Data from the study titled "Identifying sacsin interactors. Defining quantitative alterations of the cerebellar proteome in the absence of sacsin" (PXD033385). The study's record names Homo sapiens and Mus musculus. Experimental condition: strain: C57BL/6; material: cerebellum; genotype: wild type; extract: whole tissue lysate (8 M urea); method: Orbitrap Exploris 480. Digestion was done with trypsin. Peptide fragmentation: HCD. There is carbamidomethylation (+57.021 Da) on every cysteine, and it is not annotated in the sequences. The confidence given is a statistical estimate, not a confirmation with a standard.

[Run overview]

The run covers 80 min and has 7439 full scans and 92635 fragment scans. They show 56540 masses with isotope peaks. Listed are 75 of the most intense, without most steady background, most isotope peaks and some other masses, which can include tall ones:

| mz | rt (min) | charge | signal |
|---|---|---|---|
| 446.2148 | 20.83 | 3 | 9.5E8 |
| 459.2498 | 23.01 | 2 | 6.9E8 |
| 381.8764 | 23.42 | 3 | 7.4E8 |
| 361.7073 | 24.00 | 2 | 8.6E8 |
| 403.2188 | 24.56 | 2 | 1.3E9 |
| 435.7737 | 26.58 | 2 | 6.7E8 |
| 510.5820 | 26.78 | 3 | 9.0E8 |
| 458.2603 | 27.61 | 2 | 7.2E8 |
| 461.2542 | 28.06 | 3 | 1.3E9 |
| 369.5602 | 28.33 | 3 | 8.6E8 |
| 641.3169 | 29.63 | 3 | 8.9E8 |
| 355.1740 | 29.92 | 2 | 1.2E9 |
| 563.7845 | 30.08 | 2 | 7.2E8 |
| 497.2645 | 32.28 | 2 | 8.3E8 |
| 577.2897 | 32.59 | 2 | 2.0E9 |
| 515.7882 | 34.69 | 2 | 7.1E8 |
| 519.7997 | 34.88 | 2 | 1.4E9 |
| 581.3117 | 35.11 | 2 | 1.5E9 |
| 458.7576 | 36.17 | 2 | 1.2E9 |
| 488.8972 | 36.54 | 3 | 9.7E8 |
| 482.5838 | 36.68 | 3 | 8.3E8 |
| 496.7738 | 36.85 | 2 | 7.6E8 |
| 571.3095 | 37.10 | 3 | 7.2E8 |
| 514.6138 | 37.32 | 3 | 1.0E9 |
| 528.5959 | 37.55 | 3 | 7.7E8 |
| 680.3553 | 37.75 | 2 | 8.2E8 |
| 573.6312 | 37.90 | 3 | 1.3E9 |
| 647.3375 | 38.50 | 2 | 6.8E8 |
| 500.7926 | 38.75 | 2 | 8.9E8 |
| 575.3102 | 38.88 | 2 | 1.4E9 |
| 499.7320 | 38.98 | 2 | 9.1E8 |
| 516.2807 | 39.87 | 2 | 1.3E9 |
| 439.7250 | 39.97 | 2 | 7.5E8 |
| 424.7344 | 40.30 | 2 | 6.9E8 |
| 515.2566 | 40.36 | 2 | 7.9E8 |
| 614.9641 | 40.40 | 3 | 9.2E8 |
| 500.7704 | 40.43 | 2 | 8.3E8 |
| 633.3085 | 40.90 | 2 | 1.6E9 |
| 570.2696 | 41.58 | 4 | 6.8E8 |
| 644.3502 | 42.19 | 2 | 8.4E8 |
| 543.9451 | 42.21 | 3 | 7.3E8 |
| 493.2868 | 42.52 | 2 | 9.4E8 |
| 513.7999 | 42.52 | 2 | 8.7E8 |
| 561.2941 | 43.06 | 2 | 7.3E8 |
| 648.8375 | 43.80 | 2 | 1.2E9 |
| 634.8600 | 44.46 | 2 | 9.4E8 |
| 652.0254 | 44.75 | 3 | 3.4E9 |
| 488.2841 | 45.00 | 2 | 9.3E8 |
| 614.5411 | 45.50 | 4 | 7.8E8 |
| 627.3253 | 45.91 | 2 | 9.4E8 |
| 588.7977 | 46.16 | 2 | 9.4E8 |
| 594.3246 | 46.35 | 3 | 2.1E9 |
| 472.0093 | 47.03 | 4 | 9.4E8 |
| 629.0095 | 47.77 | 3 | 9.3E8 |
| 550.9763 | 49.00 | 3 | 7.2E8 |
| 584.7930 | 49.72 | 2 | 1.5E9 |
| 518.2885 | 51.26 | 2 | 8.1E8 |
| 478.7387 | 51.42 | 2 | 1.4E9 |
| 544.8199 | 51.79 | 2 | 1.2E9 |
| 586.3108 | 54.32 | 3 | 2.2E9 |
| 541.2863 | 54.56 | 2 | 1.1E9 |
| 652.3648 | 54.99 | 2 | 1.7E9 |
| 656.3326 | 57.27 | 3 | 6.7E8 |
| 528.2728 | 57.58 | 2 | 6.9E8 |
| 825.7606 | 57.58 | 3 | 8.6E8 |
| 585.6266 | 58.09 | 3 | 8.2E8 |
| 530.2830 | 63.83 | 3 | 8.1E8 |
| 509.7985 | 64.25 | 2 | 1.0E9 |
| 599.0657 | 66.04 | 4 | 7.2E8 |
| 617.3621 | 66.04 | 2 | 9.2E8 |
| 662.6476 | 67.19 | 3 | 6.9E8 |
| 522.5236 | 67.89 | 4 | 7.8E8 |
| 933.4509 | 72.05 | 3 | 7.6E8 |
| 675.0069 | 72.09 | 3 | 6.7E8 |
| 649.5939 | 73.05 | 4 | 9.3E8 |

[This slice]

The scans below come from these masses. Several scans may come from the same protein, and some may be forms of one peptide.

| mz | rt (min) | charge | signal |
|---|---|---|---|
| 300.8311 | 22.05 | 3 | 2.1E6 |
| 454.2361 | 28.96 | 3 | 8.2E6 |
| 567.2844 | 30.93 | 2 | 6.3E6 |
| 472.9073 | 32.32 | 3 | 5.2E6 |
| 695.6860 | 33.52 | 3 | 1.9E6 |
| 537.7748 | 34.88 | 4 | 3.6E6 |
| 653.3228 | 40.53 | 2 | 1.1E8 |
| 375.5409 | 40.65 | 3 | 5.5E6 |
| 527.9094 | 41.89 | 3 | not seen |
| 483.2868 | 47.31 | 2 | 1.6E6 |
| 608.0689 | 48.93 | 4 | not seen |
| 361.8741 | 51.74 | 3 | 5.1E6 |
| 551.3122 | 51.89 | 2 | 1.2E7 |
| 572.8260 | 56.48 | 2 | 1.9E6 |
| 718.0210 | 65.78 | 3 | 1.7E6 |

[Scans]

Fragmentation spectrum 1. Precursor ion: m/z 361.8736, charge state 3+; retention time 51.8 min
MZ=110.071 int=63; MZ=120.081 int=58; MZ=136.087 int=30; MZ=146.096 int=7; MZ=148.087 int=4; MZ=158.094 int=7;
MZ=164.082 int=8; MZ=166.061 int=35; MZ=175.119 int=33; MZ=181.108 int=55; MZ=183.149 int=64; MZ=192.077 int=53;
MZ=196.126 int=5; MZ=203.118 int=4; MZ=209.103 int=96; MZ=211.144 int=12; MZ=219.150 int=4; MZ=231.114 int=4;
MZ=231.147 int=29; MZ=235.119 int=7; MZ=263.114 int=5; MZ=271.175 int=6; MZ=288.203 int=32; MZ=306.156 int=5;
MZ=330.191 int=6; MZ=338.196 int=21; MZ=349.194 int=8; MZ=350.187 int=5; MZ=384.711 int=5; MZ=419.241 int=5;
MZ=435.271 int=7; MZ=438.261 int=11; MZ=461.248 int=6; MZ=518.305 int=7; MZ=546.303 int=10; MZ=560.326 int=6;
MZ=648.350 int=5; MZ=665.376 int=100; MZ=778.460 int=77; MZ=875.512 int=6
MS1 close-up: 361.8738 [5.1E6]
Likeliest peptide: AHPLFT[Dehydrated]FLR (0.90)
Annotation: 665.376 (y5); 209.103 (b2); 778.460 (y6); 183.149 (int. PL-28); 110.071 (H immonium); 120.081 (F immonium); 181.108 (a2); 175.119 (y1); 288.203 (y2); 338.196 (y8^3+); 211.144 (int. PL); 438.261 (y7^2+); 518.305 (y4); 235.119 (int. HP); 435.271 (y3); 158.094 (y1-17); 271.175 (y2-17); 875.512 (y7); 419.241 (b4); 648.350 (y5-17); 306.156 (b3); 203.118 (int. FT[Dehydrated]-28); 231.114 (int. FT[Dehydrated])

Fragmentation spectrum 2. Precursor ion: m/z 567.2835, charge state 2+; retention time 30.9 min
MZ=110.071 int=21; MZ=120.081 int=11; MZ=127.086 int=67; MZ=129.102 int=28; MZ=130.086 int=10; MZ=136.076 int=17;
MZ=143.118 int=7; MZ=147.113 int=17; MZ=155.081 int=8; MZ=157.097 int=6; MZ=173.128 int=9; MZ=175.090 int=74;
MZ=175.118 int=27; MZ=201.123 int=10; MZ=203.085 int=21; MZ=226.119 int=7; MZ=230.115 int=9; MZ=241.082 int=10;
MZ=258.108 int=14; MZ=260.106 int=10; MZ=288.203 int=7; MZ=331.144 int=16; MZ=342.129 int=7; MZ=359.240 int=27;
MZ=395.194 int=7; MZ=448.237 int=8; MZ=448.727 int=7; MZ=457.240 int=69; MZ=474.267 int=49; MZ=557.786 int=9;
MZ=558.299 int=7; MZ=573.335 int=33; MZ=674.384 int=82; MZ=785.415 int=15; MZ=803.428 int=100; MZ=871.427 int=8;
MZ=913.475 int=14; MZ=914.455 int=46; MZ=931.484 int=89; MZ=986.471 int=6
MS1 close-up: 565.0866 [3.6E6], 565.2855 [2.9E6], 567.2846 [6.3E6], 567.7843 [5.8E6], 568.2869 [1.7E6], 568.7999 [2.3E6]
Likeliest peptide: AMQETVDALR (0.99)
Annotation: 803.428 (y7); 931.484 (y8); 674.384 (y6); 175.090 (a2); 457.240 (y4-17); 474.267 (y4); 914.455 (y8-17); 573.335 (y5); 175.118 (y1); 359.240 (y3); 203.085 (b2); 331.144 (b3); 785.415 (y7-18); 258.108 (int. QE); 913.475 (y8-18); 260.106 (int. MQ); 201.123 (int. TV); 230.115 (int. QE-28); 173.128 (int. TV-28); 288.203 (y2)

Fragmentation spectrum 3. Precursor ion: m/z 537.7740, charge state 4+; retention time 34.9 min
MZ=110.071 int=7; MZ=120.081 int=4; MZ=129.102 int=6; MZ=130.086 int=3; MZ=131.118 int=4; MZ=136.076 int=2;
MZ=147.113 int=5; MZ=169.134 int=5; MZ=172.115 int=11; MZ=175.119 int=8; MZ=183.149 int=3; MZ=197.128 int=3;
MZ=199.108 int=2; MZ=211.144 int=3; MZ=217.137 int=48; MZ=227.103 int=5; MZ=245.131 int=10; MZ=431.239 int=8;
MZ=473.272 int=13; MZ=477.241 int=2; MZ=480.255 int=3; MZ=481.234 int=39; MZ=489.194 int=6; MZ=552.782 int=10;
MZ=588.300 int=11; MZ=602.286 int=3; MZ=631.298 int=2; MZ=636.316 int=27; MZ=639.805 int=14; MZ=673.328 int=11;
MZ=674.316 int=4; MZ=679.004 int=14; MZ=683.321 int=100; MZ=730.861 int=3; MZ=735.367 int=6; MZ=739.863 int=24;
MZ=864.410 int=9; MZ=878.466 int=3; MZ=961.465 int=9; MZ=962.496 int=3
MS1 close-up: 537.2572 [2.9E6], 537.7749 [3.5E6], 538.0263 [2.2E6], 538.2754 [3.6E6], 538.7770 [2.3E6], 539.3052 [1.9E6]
Likeliest peptide: LQAMREEQNRTPLMFQR (0.60); else none of these (0.40)
Annotation: 636.316 (y15^3+); 679.004 (y16^3+); 175.119 (y1); 120.081 (F immonium)

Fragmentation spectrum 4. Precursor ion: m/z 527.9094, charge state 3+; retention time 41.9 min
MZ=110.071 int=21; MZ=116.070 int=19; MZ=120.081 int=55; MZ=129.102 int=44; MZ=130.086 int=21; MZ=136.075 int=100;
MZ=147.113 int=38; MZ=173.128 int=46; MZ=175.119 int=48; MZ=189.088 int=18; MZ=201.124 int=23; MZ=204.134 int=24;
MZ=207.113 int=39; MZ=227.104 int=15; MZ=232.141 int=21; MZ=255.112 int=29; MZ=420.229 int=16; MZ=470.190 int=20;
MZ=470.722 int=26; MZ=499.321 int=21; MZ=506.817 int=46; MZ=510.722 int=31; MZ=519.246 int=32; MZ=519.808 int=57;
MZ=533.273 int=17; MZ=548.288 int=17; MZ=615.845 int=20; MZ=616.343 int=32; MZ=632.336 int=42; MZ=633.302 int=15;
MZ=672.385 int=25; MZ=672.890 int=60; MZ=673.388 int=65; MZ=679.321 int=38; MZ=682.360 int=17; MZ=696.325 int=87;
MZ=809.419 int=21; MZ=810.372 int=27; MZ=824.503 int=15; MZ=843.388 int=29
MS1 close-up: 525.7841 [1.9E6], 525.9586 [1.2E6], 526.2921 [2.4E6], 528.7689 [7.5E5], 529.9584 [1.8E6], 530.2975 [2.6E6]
Likeliest peptide: TVNTEPEMMQCLK via the M+1 peak (0.99)
Annotation: 173.128 (a2); 129.102 (y1-18); 147.113 (y1); 679.321 (y5); 810.372 (y6); 201.124 (b2); 130.086 (y1-17); 548.288 (y4); 420.229 (y3)

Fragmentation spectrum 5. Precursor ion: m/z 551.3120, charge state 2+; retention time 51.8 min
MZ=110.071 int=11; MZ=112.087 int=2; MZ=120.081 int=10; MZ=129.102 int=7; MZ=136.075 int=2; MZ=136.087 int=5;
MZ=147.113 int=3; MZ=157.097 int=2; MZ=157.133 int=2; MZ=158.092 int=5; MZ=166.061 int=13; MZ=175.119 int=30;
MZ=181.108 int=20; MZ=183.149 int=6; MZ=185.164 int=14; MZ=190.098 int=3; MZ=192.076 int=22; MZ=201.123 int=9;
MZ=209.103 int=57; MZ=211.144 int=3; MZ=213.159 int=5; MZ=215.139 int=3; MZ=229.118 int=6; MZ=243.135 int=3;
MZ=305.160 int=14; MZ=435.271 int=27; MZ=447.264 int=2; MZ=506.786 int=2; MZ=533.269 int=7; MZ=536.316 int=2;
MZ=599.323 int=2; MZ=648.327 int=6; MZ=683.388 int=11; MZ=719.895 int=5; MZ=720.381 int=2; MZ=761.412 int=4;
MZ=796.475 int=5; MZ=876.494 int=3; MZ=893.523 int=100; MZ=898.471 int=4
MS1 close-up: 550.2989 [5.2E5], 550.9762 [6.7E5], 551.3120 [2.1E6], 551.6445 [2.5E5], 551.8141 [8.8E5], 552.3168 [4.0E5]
Compared with scan 1, the neutral mass is about 18.01 Da heavier. The peaks in common include scan 1's b2, y1 and y3. Shifted by that mass, divided by the ion's charge: scan 1's y4 to 536.316, y5 to 683.388, y6 to 796.475, y7 to 893.523, y7^2+ to 447.264.
Likeliest peptide: AHPLFTFLR (0.99)
Annotation: 893.523 (y7); 209.103 (b2); 175.119 (y1); 435.271 (y3); 181.108 (a2); 110.071 (H immonium); 683.388 (y5); 120.081 (F immonium); 183.149 (int. PL-28); 796.475 (y6); 158.092 (y1-17); 876.494 (y7-17); 211.144 (int. PL); 506.786 (y8-18^2+); 112.087 (R-17 immonium); 447.264 (y7^2+); 536.316 (y4)

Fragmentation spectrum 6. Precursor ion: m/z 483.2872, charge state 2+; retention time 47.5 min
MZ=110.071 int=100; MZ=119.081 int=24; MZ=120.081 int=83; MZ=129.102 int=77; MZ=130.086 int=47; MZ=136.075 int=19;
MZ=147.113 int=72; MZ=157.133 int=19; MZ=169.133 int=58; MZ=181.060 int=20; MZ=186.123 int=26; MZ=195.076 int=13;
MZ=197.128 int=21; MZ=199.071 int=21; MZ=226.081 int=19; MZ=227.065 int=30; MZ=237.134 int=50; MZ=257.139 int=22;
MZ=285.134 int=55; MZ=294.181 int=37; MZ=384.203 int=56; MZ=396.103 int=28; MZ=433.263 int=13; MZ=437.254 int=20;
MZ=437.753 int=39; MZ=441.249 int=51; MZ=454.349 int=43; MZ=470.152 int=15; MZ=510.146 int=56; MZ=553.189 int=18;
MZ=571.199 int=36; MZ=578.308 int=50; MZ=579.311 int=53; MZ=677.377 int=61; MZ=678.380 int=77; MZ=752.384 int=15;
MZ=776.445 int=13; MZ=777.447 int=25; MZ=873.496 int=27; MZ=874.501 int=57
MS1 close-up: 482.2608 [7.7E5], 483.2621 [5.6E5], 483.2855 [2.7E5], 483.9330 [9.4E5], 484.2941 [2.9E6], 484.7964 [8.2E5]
Likeliest peptide: none found

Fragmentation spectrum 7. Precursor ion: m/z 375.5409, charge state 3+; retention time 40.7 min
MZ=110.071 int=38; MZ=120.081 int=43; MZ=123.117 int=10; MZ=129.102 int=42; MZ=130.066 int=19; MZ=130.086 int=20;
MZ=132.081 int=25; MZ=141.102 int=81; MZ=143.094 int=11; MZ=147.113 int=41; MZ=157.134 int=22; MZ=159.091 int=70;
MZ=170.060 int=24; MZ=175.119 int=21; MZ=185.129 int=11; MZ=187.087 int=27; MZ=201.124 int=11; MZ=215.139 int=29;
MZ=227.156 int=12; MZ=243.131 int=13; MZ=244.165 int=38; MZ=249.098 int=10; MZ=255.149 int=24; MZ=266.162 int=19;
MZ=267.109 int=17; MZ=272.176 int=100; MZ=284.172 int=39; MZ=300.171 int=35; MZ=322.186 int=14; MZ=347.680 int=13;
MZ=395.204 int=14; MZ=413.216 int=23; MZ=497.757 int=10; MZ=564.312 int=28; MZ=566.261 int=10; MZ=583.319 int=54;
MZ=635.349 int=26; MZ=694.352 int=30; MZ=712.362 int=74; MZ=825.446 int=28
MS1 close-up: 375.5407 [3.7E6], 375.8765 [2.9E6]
Likeliest peptide: LWIEGIEHK (0.99)
Annotation: 272.176 (a2); 712.362 (y6); 159.091 (W immonium); 583.319 (y5); 129.102 (y1-18); 147.113 (y1); 284.172 (y2); 110.071 (H immonium); 300.171 (b2); 694.352 (y6-18); 825.446 (y7); 413.216 (y3); 130.086 (y1-17); 266.162 (y2-18); 267.109 (int. EH); 395.204 (y3-18); 347.680 (y6-18^2+); 497.757 (y8-17^2+); 249.098 (int. EH-18)

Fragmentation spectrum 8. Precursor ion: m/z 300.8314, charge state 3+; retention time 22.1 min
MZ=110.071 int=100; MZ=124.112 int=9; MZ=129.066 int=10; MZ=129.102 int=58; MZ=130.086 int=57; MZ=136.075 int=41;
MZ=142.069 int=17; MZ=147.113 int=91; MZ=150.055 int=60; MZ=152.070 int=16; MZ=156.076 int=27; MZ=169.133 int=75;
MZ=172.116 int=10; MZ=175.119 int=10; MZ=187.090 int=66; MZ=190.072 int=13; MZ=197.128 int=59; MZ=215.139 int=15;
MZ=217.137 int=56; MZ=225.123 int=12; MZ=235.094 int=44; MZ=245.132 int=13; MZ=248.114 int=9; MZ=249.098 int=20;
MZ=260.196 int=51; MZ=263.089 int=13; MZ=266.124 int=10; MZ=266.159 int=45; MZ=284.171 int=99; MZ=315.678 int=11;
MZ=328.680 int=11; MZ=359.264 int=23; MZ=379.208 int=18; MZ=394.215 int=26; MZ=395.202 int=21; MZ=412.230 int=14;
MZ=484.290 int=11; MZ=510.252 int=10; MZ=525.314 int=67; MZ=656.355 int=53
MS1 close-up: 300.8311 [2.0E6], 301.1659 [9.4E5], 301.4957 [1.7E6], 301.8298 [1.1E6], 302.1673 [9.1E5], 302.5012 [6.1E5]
Likeliest peptide: LMMLQHK (0.99)
Annotation: 110.071 (H immonium); 284.171 (y2); 147.113 (y1); 525.314 (y4); 129.102 (y1-18); 130.086 (y1-17); 217.137 (a2); 656.355 (y5); 266.159 (y2-18); 235.094 (int. MM-28); 395.202 (y3-17); 379.208 (int. LQH); 412.230 (y3); 263.089 (int. MM); 245.132 (b2); 328.680 (y5^2+); 510.252 (int. MLQH); 266.124 (int. QH)

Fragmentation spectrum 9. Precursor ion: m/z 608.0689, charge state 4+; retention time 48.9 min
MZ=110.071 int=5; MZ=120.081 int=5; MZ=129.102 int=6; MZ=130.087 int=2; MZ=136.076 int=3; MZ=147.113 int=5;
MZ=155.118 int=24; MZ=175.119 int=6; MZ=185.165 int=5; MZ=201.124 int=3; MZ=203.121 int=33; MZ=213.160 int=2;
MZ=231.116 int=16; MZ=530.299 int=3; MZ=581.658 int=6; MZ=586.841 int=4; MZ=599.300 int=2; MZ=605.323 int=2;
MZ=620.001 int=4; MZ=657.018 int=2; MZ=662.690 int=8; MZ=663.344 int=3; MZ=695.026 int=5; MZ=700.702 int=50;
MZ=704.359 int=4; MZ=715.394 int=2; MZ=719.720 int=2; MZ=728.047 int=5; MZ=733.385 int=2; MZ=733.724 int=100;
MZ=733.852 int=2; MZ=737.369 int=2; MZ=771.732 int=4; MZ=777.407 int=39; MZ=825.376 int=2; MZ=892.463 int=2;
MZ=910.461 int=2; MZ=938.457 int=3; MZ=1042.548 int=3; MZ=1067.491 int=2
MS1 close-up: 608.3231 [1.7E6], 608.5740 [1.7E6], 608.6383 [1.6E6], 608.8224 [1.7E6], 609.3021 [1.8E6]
Likeliest peptide: VMVNQDRASQQINALRSEITR (0.99)
Annotation: 733.724 (y19^3+); 700.702 (y18^3+); 777.407 (y20^3+); 203.121 (a2); 231.116 (b2); 662.690 (y17^3+); 581.658 (y15^3+); 175.119 (y1); 620.001 (y16^3+); 586.841 (y10^2+); 530.299 (y9^2+); 605.323 (y5)

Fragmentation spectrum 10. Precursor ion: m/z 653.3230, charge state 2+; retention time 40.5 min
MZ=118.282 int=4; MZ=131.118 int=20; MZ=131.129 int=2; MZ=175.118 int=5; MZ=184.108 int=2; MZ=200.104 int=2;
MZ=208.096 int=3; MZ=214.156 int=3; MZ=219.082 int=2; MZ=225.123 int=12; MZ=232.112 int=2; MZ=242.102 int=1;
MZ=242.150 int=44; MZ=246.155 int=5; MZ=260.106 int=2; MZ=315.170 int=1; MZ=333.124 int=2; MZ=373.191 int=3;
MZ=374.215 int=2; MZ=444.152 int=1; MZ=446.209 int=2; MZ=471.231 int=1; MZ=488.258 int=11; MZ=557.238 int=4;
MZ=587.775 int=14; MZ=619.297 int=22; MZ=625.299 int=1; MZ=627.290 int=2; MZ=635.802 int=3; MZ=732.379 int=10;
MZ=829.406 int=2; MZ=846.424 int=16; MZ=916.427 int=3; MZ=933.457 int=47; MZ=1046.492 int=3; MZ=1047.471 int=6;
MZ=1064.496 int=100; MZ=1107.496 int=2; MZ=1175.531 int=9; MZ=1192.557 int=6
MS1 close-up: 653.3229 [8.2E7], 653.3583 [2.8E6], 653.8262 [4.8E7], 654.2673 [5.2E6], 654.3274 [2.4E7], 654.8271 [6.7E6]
Likeliest peptide: IQMSNLMNQAR (0.99)
Annotation: 1064.496 (y9); 933.457 (y8); 242.150 (b2); 619.297 (y5); 846.424 (y7); 587.775 (y10-18^2+); 225.123 (b2-17); 488.258 (y4); 732.379 (y6); 1175.531 (y10-17); 1047.471 (y9-17); 1192.557 (y10); 175.118 (y1); 246.155 (y2); 557.238 (b5-17); 916.427 (y8-17); 373.191 (b3); 1046.492 (y9-18); 214.156 (a2); 232.112 (int. QM-28); 200.104 (int. QA); 374.215 (y3); 446.209 (int. MSNL); 333.124 (int. MSN); 260.106 (int. QM); 829.406 (y7-17); 219.082 (int. MS); 471.231 (y4-17)

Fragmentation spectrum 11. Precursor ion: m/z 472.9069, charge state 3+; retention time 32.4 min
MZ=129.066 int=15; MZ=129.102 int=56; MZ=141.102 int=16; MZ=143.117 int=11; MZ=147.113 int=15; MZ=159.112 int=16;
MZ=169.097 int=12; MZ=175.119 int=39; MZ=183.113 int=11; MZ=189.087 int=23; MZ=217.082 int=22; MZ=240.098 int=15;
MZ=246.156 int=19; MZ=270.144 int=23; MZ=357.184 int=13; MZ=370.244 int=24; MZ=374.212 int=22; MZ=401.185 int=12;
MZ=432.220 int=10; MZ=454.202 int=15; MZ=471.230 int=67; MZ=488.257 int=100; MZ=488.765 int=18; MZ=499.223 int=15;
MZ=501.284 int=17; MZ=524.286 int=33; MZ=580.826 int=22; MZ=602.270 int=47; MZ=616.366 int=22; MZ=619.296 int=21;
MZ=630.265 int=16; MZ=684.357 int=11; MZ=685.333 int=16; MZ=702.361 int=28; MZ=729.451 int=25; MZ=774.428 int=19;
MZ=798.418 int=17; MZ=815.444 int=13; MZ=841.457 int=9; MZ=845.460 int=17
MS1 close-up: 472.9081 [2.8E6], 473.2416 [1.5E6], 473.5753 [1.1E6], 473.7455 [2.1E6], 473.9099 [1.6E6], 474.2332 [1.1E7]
Relative to scan 10, the neutral mass is about 111.07 Da heavier. Recurring here: that scan's y1, y2 and y3.
Likeliest peptide: KIQMSNLMN[Ammonia-loss]QAR (0.65); else KIQMSNLMNQ[Ammonia-loss]AR (0.05); else none of these (0.30)
Annotation (best match): 471.230 (y4); 602.270 (y5); 175.119 (y1); 702.361 (b6); 370.244 (b3); 374.212 (y3); 246.156 (y2); 501.284 (b4); 798.418 (b7-17); 685.333 (b6-17); 454.202 (y4-17); 815.444 (b7); 357.184 (y3-17)

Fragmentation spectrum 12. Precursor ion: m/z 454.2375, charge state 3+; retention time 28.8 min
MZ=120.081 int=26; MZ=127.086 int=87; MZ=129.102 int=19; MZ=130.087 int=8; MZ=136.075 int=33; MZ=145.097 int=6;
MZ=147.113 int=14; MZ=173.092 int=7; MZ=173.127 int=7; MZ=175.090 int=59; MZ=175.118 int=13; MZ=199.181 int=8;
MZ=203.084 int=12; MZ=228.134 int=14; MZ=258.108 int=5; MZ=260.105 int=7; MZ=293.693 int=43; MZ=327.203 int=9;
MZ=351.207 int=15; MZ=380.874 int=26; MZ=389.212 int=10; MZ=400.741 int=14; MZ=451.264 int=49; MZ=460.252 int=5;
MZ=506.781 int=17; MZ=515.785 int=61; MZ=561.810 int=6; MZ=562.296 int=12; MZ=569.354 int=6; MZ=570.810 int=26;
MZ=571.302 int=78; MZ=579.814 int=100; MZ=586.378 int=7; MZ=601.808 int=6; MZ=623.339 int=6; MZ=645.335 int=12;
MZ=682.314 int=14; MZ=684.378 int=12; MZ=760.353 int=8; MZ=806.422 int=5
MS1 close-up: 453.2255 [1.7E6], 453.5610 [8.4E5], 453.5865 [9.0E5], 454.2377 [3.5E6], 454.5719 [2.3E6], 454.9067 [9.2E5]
Compared with scan 2, this peptide measures about 227.14 Da heavier. The peaks in common include scan 2's b2 and y1. Shifted by that mass: that scan's y3 to 586.378 (y5 here).
Likeliest peptide: AMQETVDALRAR (0.99)
Annotation: 579.814 (y10^2+); 571.302 (y10-17^2+); 515.785 (y9^2+); 175.090 (a2); 451.264 (y8^2+); 293.693 (y5^2+); 570.810 (y10-18^2+); 506.781 (y9-18^2+); 351.207 (y6^2+); 400.741 (y7^2+); 175.118 (y1); 645.335 (y11^2+); 684.378 (y6-17); 203.084 (b2); 260.105 (int. MQ); 586.378 (y5); 569.354 (y5-17); 258.108 (int. QE)

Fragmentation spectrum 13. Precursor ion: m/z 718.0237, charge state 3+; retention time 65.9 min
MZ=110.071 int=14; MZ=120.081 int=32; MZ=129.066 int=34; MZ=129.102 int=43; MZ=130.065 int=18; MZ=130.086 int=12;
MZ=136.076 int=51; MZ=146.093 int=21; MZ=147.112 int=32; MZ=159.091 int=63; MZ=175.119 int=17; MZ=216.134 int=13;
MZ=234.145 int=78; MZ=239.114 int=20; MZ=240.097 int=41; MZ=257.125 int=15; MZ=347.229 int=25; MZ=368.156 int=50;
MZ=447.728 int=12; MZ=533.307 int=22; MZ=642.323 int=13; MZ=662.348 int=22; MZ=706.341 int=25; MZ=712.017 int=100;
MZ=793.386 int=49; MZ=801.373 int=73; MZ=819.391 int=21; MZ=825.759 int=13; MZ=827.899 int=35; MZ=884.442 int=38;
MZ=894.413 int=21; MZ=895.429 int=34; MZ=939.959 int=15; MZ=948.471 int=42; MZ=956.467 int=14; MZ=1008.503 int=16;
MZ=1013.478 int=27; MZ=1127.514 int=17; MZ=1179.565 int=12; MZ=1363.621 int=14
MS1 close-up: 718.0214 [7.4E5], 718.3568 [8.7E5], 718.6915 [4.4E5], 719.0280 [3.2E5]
Likeliest peptide: QQQIERELNGYMEWISK (0.99)
Annotation: 712.017 (precursor-18^3+); 234.145 (y2); 801.373 (b13-18^2+); 159.091 (W immonium); 136.076 (Y immonium); 368.156 (b3-17); 793.386 (y6); 129.102 (y1-18); 948.471 (y15^2+); 240.097 (b2-17); 884.442 (y14^2+); 827.899 (y13^2+); 895.429 (b7-17); 147.112 (y1); 1013.478 (y8); 347.229 (y3); 662.348 (y5); 533.307 (y4); 894.413 (b14-18^2+); 819.391 (y13-17^2+); 239.114 (b2-18); 1127.514 (y9); 1008.503 (b8-17); 939.959 (y15-17^2+); 257.125 (b2); 216.134 (y2-18); 1179.565 (b10-17); 130.086 (y1-17); 447.728 (b7-18^2+)

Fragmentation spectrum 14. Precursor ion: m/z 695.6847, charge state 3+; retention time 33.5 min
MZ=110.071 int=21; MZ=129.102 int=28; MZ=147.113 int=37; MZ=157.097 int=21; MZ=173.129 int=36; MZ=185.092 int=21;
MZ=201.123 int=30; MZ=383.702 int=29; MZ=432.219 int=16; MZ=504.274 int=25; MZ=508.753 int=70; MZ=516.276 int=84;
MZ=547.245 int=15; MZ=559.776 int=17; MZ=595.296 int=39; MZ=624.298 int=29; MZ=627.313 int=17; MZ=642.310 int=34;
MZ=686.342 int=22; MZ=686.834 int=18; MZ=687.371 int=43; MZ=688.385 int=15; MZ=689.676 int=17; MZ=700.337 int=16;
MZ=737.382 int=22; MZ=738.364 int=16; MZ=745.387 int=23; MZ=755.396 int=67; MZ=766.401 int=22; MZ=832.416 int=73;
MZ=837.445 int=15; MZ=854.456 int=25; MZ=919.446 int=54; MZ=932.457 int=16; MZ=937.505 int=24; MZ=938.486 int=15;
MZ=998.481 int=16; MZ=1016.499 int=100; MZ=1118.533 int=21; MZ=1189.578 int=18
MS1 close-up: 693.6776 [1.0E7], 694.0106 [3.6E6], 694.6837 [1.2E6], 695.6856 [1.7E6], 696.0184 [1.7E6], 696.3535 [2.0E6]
Likeliest peptide: TPENSLIVTNPSSTQPNSAK (0.90)
Annotation: 1016.499 (y10); 516.276 (y5); 832.416 (y8); 508.753 (y10^2+); 755.396 (b7); 919.446 (y9); 147.113 (y1); 642.310 (b6); 201.123 (y2-17); 624.298 (b6-18); 129.102 (y1-18); 854.456 (b8); 937.505 (b9-18); 745.387 (y7); 737.382 (b7-18); 157.097 (int. PS-28); 185.092 (int. PS); 689.676 (precursor-18^3+); 627.313 (y6-17); 738.364 (b7-17); 998.481 (y10-18); 938.486 (b9-17)

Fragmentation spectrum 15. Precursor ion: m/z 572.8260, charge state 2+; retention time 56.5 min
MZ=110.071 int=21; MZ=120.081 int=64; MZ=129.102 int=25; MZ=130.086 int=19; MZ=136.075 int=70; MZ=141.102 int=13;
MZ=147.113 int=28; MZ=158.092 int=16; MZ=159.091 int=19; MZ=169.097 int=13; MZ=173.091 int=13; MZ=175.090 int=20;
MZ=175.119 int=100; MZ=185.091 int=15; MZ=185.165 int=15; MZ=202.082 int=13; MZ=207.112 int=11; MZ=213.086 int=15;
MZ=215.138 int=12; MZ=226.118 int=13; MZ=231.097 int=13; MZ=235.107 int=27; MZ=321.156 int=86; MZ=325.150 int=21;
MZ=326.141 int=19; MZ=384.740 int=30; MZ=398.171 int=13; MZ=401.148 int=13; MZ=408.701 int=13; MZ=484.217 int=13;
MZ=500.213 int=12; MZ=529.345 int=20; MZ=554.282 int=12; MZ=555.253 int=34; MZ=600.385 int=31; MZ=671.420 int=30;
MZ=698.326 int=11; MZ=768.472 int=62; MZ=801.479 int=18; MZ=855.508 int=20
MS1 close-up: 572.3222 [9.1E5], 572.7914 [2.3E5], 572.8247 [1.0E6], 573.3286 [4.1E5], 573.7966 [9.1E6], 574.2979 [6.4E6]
Likeliest peptide: ETIEIIDLAK (0.90)
Annotation: 147.113 (y1); 129.102 (y1-18); 130.086 (y1-17); 801.479 (y7); 213.086 (b2-18); 231.097 (b2)

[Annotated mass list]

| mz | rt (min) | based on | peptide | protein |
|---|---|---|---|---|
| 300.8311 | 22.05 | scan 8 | LMMLQHK | Kif21a |
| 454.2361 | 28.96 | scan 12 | AMQETVDALRAR | Kif21a |
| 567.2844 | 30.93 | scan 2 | AMQETVDALR | Kif21a |
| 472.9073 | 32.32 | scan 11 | KIQMSNLMN[Ammonia-loss]QAR (uncertain) | Atp6v1e1, if the peptide is right |
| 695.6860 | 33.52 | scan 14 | TPENSLIVTNPSSTQPNSAK | Cacna1a |
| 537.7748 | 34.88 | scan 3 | LQAMREEQNRTPLMFQR (uncertain) | Cacna1a, if the peptide is right |
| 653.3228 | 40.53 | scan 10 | IQMSNLMNQAR | Atp6v1e1 |
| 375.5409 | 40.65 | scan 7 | LWIEGIEHK | Exoc4 |
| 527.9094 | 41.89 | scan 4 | TVNTEPEMMQCLK via the M+1 peak | Kif21a |
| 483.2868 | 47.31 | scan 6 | not assigned | - |
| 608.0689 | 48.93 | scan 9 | VMVNQDRASQQINALRSEITR | Kif21a |
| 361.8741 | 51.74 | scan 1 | AHPLFT[Dehydrated]FLR | Gpx1 |
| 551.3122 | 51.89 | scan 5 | AHPLFTFLR | Gpx1 |
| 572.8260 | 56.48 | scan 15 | ETIEIIDLAK | Kif21a |
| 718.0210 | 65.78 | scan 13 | QQQIERELNGYMEWISK | Cacna1a |

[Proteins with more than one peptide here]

- Scans 2, 4, 8, 9, 12 and 15: 6 peptides of Kinesin-like protein KIF21A (Kif21a, Q9QXL2). These scans cover residues 194-206, 375-395, 441-452, 533-542 and 684-690 of its 1672 residues.
- Scans 13 and 14: 2 peptides of Voltage-dependent P/Q-type calcium channel subunit alpha-1A (Cacna1a, P97445). These scans cover residues 384-400 and 1092-1111 of its 2368 residues. Scan 3 may belong here too.